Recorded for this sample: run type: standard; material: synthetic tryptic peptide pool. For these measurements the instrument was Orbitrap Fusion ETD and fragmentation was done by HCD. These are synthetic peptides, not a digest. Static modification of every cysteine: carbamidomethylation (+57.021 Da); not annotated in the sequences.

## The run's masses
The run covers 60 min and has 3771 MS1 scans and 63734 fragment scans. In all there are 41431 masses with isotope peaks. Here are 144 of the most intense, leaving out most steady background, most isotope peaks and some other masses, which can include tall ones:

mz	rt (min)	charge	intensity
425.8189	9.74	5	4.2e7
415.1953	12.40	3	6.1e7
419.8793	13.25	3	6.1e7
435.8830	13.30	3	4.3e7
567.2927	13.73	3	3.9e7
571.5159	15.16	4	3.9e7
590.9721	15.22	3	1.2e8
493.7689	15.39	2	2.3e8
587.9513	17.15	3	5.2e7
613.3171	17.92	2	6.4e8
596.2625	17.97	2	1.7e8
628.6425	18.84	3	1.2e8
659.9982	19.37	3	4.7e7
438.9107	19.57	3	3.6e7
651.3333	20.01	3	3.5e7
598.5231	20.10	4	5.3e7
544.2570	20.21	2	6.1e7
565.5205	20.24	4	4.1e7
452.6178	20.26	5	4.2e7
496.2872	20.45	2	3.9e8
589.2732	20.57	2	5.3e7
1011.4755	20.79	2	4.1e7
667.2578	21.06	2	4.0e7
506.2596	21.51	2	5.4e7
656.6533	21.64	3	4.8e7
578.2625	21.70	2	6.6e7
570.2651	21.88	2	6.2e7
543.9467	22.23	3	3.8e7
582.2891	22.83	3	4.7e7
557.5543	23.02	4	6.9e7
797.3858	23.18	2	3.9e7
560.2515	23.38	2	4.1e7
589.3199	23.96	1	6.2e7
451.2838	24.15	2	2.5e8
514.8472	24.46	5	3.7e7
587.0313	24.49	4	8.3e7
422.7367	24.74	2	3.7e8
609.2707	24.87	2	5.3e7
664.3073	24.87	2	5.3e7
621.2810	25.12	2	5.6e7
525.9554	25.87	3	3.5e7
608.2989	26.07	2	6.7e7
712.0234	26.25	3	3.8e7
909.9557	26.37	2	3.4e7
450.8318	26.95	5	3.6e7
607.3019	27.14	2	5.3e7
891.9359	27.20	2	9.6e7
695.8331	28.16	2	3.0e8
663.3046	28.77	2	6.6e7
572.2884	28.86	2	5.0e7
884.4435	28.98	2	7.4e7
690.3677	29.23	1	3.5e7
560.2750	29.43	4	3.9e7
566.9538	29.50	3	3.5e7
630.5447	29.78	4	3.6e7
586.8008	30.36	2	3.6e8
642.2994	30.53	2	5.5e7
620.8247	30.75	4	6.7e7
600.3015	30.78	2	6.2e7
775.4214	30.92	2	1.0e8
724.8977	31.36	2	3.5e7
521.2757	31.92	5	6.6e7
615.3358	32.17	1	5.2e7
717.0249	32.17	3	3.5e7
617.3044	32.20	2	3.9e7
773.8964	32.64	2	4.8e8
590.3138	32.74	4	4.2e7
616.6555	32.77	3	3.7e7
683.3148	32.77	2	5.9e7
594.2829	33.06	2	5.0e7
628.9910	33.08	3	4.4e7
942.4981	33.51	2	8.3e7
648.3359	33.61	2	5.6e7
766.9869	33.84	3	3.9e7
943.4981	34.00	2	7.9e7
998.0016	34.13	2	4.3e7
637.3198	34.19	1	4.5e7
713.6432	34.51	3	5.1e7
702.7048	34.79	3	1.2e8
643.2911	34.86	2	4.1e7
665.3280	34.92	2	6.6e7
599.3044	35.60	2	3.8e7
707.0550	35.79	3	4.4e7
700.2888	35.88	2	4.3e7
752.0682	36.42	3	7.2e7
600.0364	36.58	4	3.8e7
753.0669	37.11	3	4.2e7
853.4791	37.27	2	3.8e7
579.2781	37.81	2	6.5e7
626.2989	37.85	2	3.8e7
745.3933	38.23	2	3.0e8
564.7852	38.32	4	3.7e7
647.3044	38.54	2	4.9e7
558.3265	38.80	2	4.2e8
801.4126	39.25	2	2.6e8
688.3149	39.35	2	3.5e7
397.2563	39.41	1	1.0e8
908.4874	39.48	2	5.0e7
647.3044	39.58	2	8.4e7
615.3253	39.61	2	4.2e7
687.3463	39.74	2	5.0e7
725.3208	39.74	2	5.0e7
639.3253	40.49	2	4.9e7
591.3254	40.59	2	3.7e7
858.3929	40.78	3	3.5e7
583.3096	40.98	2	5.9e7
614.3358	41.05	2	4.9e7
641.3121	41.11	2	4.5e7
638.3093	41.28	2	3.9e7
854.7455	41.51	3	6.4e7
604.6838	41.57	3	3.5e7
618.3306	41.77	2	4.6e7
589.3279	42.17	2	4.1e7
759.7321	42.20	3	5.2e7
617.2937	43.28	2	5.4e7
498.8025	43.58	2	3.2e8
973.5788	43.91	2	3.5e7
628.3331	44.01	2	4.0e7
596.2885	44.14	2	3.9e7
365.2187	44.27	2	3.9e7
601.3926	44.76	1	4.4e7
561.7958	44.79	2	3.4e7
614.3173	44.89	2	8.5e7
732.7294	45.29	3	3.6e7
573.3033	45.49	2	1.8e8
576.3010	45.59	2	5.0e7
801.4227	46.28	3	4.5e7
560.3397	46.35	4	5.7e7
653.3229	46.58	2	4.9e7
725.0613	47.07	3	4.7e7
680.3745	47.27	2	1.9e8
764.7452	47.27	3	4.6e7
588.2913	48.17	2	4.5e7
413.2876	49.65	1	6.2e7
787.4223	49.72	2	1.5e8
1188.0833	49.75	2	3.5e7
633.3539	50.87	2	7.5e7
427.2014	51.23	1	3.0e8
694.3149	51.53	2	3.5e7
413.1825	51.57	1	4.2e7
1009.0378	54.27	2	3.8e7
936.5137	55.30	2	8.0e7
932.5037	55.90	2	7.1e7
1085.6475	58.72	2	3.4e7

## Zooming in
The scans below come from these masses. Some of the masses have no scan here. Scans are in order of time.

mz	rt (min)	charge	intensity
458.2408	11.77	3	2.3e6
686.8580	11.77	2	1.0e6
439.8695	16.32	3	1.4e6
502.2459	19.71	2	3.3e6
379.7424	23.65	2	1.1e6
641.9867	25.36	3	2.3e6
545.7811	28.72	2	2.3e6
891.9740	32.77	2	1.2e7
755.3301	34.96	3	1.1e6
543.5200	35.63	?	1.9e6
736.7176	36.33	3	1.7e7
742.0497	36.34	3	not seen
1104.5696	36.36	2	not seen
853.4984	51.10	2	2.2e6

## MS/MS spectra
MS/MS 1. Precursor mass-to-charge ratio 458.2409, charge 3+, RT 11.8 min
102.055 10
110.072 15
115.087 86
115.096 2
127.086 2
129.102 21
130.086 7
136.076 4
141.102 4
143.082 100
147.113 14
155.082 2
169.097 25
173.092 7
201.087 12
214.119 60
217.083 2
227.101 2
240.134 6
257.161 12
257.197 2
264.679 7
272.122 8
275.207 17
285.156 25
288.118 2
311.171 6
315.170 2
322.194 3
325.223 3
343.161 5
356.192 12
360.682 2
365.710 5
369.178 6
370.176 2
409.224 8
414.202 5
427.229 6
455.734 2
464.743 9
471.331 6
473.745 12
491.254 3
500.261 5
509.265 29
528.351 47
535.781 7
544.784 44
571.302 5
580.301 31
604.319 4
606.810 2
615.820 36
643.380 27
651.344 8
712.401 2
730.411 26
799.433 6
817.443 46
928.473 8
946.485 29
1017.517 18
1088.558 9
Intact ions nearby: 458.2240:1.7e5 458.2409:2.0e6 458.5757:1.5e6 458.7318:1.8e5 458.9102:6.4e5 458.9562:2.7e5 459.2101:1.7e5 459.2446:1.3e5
Ions assigned: y8 946.485; y8 2+ 473.745; y9 1017.517; y9 2+ 509.265; y10 1088.558; y10 2+ 544.784; y11 2+ 580.301; b3 285.156; b3 2+ 143.082; b4 356.192; b5 427.229; b5 2+ 214.119; b7 2+ 315.170; b8 730.411; b8 2+ 365.710; y7-H2O 2+ 414.202; y8-H2O 928.473; y8-H2O 2+ 464.743; y9-H2O 2+ 500.261; y10-H2O 2+ 535.781; y11-H2O 2+ 571.302; b5-H2O 409.224; b8-H2O 712.401; int AT-H2O 155.082; int AT 173.092; imm E 102.055; imm H 110.072
Proposed peptides: {"RGAAATTTTTEHR": "doubtful, 15%", "AAAAAAAGRVGM[+15.9949]PGVS": "doubtful, 15%", "AAAAAAGRVGM[+15.9949]PGVSA": "doubtful, 5%"}
More than one sequence is compatible with the scan.

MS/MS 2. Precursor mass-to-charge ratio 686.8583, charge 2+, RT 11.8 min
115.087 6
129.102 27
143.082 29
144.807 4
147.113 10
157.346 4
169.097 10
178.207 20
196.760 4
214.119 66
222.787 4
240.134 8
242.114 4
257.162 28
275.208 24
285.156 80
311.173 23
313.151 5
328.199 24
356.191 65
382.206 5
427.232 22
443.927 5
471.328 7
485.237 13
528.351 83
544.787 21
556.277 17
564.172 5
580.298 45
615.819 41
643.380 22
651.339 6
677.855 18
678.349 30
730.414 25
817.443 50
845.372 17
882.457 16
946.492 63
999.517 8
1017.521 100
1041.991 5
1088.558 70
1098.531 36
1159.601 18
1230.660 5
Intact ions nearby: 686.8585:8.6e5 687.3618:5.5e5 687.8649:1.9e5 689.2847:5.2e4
Ions assigned: y8 946.492; y9 1017.521; y10 1088.558; y10 2+ 544.787; y11 1159.601; y11 2+ 580.298; b5 427.232; b8 730.414; y9-H2O 999.517; parent-H2O 2+ 677.855; parent-NH3 2+ 678.349; int AA-CO 115.087; int AA 143.082
Proposed peptides: {"RGAAATTTTTEHR": "doubtful, 20%", "AAAAAAAGSGKLEER": "doubtful, 15%", "AAAAAAKERQEKE": "doubtful, 10%"}
More than one sequence is compatible with the scan.

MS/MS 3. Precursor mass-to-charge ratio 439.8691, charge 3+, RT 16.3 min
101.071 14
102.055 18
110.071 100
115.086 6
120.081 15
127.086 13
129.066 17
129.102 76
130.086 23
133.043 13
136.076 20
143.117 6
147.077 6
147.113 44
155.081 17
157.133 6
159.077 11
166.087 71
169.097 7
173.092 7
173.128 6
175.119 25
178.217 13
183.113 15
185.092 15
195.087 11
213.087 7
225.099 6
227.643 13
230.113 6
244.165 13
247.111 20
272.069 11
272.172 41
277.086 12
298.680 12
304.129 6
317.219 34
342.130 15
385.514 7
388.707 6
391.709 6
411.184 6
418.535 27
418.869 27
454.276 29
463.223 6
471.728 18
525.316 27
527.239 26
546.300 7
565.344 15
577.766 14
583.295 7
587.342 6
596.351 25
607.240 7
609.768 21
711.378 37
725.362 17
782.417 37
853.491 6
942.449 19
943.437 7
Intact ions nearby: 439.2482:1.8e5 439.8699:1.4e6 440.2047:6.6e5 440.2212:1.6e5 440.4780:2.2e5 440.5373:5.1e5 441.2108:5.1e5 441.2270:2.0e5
Ions assigned: y1 147.113; y3 317.219; y4 454.276; y4 2+ 227.643; y5 525.316; y6 596.351; y6 2+ 298.680; y7 711.378; y8 782.417; y8 2+ 391.709; y9 942.449; y9 2+ 471.728; y11 2+ 609.768; b2 247.111; y1-H2O 129.102; y1-NH3 130.086; y10-H2O 2+ 527.239; y11-CH4SO 2+ 577.766; b2-CH4SO 183.113; parent-CH4SO 3+ 418.535; int HG 195.087; int M[+15.9949]E 277.086; imm E 102.055; imm H 110.071; imm C(cam) 133.043; parent-CH4SO 3+ isotope 418.869; y9 isotope 943.437
Proposed peptides: {"VM[+15.9949]ECADAAHGLK": "confident, 99%"}

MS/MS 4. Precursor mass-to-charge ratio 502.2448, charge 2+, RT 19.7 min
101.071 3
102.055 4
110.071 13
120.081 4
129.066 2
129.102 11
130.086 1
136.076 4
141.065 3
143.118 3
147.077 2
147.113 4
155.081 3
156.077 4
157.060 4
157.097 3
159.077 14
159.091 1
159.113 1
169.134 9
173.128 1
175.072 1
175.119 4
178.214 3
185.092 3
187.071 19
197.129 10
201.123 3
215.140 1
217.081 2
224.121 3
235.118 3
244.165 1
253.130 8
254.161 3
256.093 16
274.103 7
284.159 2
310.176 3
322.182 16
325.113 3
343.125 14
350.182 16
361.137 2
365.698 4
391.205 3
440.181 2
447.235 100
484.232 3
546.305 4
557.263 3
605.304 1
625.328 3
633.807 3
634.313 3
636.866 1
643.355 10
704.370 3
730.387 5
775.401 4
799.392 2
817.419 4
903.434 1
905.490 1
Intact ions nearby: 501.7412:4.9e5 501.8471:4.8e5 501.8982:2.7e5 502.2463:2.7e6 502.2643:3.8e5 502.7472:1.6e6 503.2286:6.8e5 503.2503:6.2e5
Ions assigned: y1 156.077; y2 253.130; y3 350.182; y4 447.235; y5 546.305; y6 643.355; y6 2+ 322.182; y7 730.387; y7 2+ 365.698; y8 817.419; b2 187.071; b3 274.103; b4 361.137; y2-H2O 235.118; b3-H2O 256.093; b4-H2O 343.125; b5-H2O 440.181; a2 159.077; int SS-CO 147.077; int SS-H2O 157.060; int SP-CO 157.097; int PV-CO 169.134; int SS 175.072; int SP 185.092; int PV 197.129; int SPV 284.159; imm H 110.071
Proposed peptides: {"DASSPVPPPH": "confident, 99%"}

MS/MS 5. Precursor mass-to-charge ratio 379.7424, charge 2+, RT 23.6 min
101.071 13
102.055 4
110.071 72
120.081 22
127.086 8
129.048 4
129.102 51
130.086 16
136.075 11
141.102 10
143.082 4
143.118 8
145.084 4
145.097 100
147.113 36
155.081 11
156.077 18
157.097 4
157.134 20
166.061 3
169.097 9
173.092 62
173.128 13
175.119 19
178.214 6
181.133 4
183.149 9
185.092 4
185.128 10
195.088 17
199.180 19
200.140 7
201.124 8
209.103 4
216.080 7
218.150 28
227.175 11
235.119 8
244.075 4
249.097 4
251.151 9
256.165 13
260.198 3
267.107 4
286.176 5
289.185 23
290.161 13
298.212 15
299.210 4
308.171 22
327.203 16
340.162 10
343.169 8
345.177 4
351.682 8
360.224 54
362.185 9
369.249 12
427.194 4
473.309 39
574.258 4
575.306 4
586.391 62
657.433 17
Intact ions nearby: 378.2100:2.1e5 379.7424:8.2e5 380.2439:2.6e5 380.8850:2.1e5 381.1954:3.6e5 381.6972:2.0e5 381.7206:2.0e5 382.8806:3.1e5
Ions assigned: y1 147.113; y2 218.150; y3 289.185; y4 360.224; y5 473.309; y6 586.391; y7 657.433; b2 173.092; b3 286.176; y1-H2O 129.102; y1-NH3 130.086; y2-H2O 200.140; y2-NH3 201.124; b2-H2O 155.081; a2 145.097; int AA 143.082; int AL-CO 157.134; int AL 185.128; int LI-CO 199.180; int LI 227.175; int IAA 256.165; int ALI 298.212; int IAAA 327.203; int ALIA 369.249; int ALI isotope 299.210
Proposed peptides: {"TALIAAAK": "confident, 99%"}

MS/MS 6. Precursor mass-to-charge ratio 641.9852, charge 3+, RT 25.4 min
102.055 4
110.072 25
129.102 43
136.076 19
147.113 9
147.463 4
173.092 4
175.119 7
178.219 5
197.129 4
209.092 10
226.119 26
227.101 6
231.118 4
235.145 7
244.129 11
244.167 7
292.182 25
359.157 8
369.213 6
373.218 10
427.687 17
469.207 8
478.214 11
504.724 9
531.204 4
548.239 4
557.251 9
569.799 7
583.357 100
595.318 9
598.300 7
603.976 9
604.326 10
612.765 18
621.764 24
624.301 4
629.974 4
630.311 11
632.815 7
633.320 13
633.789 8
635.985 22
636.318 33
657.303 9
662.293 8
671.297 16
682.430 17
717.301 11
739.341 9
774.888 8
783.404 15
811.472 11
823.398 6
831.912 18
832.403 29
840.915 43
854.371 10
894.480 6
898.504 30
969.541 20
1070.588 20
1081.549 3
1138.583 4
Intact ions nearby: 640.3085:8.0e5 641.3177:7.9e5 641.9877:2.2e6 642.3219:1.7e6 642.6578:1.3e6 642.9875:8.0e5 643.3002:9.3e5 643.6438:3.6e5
Ions assigned: y1 175.119; y3 373.218; y5 583.357; y5 2+ 292.182; y6 682.430; y7 811.472; y8 898.504; y9 969.541; y10 1070.588; y11 2+ 604.326; y15 2+ 783.404; y16 2+ 840.915; b2 244.129; b3 359.157; b5 531.204; b7 717.301; b8 854.371; b8 2+ 427.687; b9 2+ 478.214; b11 2+ 557.251; b12 2+ 621.764; b13 2+ 671.297; y4-NH3 2+ 235.145; y11-H2O 2+ 595.318; y15-NH3 2+ 774.888; y16-H2O 2+ 831.912; y16-NH3 2+ 832.403; b2-H2O 226.119; b2-NH3 227.101; b9-H2O 2+ 469.207; b10-H2O 2+ 504.724; b11-H2O 2+ 548.239; b12-H2O 2+ 612.765; b13-H2O 2+ 662.293; parent-H2O 3+ 635.985; parent-NH3 3+ 636.318; int TA 173.092; int VP 197.129; imm E 102.055; imm H 110.072
Proposed peptides: {"DKDGDSVHTASEVPLTPR": "confident, 99%"}

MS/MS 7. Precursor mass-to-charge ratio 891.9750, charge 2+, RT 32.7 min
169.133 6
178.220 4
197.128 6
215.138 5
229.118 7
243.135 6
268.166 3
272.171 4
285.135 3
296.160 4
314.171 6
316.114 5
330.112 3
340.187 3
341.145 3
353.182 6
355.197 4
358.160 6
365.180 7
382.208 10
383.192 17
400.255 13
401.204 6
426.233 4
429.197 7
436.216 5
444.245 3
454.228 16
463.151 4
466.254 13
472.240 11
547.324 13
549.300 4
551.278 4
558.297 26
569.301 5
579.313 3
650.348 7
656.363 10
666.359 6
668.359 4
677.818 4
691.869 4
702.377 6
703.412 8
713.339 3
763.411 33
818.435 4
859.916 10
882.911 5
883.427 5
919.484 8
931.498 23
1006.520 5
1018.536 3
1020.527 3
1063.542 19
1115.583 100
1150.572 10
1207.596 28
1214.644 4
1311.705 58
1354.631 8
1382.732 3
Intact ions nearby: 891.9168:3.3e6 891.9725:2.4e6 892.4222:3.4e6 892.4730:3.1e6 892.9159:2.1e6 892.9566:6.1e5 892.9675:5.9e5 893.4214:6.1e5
Ions assigned: y2 272.171; y6 666.359; y7 763.411; y9 931.498; y9 2+ 466.254; y10 1018.536; y11 1115.583; y11 2+ 558.297; y13 2+ 656.363; y14 1382.732; y14 2+ 691.869; b2 243.135; b3 314.171; b4 401.204; b5 472.240; b6 569.301; b7 668.359; b11 1020.527; b13 1214.644; b14 1311.705; y11-H2O 2+ 549.300; y17-H2O 2+ 818.435; b3-H2O 296.160; b4-H2O 383.192; b5-H2O 454.228; b6-H2O 551.278; b7-H2O 650.348; a2 215.138; a5 444.245; int PV-CO 169.133; int PV 197.128; int APV 268.166; int PSPA 353.182; int SAPV 355.197
Proposed peptides: {"ELASAPVPSPAPPPEAPR": "confident, 99%"}

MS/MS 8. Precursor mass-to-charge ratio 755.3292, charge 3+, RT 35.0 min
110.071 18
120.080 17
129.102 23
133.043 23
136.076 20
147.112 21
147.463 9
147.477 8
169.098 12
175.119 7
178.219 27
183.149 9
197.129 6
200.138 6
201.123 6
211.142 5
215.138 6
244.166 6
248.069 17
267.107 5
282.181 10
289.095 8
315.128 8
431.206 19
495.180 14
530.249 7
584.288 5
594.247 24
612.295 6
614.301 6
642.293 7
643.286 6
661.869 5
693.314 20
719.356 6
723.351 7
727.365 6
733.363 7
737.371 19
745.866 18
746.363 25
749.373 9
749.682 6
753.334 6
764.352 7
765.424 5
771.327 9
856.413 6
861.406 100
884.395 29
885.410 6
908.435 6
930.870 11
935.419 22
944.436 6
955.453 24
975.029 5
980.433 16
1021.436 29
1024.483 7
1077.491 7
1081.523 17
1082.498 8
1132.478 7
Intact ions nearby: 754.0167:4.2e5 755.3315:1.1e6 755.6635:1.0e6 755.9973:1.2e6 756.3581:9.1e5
Ions assigned: y1 175.119; y3 495.180; y4 594.247; y5 693.314; y6 764.352; y7 861.406; y7 2+ 431.206; y8 1021.436; b2 267.107; b5 642.293; b6 771.327; b8 955.453; b15 2+ 885.410; y9-NH3 1132.478; a5 614.301; int PA 169.098; int CQ 289.095; imm H 110.071; imm F 120.080; imm C(cam) 133.043
Proposed peptides: {"EHEFVELACQCPAVVCCR": "confident, 99%"}

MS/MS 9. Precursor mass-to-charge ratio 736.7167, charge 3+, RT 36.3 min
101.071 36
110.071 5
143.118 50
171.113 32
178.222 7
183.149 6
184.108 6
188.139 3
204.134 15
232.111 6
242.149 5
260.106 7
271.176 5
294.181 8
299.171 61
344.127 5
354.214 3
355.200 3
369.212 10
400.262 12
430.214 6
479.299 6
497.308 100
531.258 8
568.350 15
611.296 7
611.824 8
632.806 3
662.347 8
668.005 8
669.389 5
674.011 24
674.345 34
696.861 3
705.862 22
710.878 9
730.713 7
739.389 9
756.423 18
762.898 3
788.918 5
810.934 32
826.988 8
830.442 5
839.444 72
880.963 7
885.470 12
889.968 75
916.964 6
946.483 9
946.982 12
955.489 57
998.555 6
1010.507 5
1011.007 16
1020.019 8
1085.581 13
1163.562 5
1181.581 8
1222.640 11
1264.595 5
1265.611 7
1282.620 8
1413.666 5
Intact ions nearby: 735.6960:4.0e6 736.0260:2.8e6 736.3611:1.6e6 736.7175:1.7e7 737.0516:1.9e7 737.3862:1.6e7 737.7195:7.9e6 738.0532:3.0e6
Ions assigned: y2 204.134; y4 400.262; y5 497.308; y6 568.350; y7 669.389; y8 756.423; y10 998.555; y11 1085.581; y12 1222.640; y12 2+ 611.824; y14 2+ 705.862; y16 2+ 810.934; y17 2+ 839.444; y18 2+ 889.968; y19 2+ 955.489; b2 171.113; b3 299.171; b4 430.214; b5 531.258; b13 2+ 662.347; y8-NH3 739.389; y14-H2O 2+ 696.861; y17-H2O 2+ 830.442; y18-H2O 2+ 880.963; y19-H2O 2+ 946.483; y19-NH3 2+ 946.982; y20-H2O 2+ 1010.507; y20-NH3 2+ 1011.007; a2 143.118; a3 271.176; parent-H2O 3+ 730.713; int QM-CO 232.111; int LQ 242.149; int QM 260.106; int PPV 294.181; int GPIS 355.200; int TGPI 369.212; imm Q 101.071; imm H 110.071
Proposed peptides: {"GLQMTGPISTHSLESTAPPVGK": "confident, 99%"}

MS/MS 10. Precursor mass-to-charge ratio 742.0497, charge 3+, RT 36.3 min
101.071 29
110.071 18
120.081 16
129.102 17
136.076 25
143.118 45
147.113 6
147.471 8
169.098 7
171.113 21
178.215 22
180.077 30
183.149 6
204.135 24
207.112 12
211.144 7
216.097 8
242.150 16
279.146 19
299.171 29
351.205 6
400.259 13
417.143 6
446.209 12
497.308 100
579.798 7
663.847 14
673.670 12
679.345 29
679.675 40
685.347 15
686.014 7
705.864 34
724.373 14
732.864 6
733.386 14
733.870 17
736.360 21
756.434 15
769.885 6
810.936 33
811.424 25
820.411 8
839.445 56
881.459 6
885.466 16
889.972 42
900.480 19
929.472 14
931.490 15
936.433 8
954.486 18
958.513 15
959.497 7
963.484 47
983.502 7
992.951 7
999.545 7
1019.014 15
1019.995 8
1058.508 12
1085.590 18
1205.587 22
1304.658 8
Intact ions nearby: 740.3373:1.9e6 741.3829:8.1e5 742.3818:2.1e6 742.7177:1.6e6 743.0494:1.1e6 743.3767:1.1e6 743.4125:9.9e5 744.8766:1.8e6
Compared with scan 9, the neutral mass is about 16.00 Da heavier. Recurring here: scan 9's y4, y5, y8, y11, y14 2+, y16 2+, y17 2+ and y18 2+. Shifted by that mass, divided by the ion's charge: scan 9's b4 to 446.209, y19 2+ to 963.484.
Ions assigned: y1 147.113; y2 204.135; y4 400.259; y5 497.308; y8 756.434; y9 885.466; y11 1085.590; y14 2+ 705.864; y16 2+ 810.936; y17 2+ 839.445; y18 2+ 889.972; y19 2+ 963.484; y20 3+ 685.347; b2 171.113; b3 299.171; b4 446.209; y1-H2O 129.102; y18-NH3 2+ 881.459; y19-CH4SO 2+ 931.490; y19-H2O 2+ 954.486; y20-NH3 2+ 1019.014; a2 143.118; int AP 169.098; int PI-CO 183.149; int PI 211.144; int LQ 242.150; int PPVG 351.205; imm Q 101.071; imm H 110.071; y16 2+ isotope 811.424
Proposed peptides: {"GLQM[+15.9949]TGPISTHSLESTAPPVGK": "confident, 99%"}

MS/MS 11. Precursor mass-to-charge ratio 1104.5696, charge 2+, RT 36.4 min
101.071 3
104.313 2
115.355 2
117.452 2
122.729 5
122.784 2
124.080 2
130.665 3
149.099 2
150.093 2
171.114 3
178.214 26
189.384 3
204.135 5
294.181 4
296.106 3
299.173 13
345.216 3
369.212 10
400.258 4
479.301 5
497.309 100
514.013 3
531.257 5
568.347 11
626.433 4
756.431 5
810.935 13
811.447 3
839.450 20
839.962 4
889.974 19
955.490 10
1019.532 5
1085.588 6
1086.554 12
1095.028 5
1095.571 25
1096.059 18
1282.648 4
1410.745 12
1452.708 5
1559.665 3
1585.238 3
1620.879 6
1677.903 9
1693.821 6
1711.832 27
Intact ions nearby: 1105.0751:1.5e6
The same neutral mass as scan 9, in a different charge state and at about the same time. Recurring here: that scan's y5, y6, y8, y11, y16 2+, y17 2+, y18 2+ and y19 2+.
Ions assigned: y2 204.135; y4 400.258; y5 497.309; y6 568.347; y8 756.431; y11 1085.588; y14 1410.745; y16 1620.879; y16 2+ 810.935; y17 1677.903; y17 2+ 839.450; y18 2+ 889.974; y19 2+ 955.490; y20 2+ 1019.532; b2 171.114; b3 299.173; b5 531.257; b14 1452.708; b17 1711.832; b17-H2O 1693.821; parent-H2O 2+ 1095.571; parent-NH3 2+ 1096.059; int PPV 294.181; int TGPI 369.212; imm Q 101.071; y16 2+ isotope 811.447; y17 2+ isotope 839.962
Proposed peptides: {"GLQMTGPISTHSLESTAPPVGK": "confident, 99%"}

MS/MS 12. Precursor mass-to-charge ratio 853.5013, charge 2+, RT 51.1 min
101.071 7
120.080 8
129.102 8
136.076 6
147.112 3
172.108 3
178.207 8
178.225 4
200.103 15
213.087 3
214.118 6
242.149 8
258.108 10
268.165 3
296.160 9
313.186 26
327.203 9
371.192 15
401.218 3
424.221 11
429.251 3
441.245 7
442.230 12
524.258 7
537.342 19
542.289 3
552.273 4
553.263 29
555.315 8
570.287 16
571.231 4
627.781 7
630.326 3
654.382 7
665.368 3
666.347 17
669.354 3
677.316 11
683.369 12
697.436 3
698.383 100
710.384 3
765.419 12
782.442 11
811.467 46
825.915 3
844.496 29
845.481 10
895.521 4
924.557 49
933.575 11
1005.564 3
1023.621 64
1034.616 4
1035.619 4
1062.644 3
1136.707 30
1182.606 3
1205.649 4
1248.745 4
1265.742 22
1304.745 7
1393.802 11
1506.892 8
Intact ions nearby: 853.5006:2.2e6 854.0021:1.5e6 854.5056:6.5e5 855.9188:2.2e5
Ions assigned: y3 401.218; y6 698.383; y7 811.467; y8 924.557; y9 1023.621; y10 1136.707; y11 1265.742; y12 1393.802; y13 1506.892; b2 200.103; b3 313.186; b4 441.245; b5 570.287; b6 683.369; b7 782.442; b8 895.521; b3-NH3 296.160; b4-NH3 424.221; b5-H2O 552.273; b5-NH3 553.263; b6-H2O 665.368; b6-NH3 666.347; b7-NH3 765.419; a1 101.071; a2 172.108; a5 542.289; parent-H2O 2+ 844.496; int LQ 242.149; int QE 258.108; int LQE 371.192; int ALQE 442.230
Proposed peptides: {"QALQEIVILPSLRPE": "confident, 99%"}

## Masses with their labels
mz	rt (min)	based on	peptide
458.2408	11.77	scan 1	RGAAATTTTTEHR (only a guess)
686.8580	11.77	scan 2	RGAAATTTTTEHR (only a guess)
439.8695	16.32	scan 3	VM[+15.9949]ECADAAHGLK
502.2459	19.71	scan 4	DASSPVPPPH
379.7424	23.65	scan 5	TALIAAAK
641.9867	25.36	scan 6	DKDGDSVHTASEVPLTPR
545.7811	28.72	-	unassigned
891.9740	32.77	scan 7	ELASAPVPSPAPPPEAPR
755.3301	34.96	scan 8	EHEFVELACQCPAVVCCR
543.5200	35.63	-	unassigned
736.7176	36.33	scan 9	GLQMTGPISTHSLESTAPPVGK
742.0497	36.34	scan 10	GLQM[+15.9949]TGPISTHSLESTAPPVGK
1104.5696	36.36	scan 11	GLQMTGPISTHSLESTAPPVGK
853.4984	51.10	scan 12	QALQEIVILPSLRPE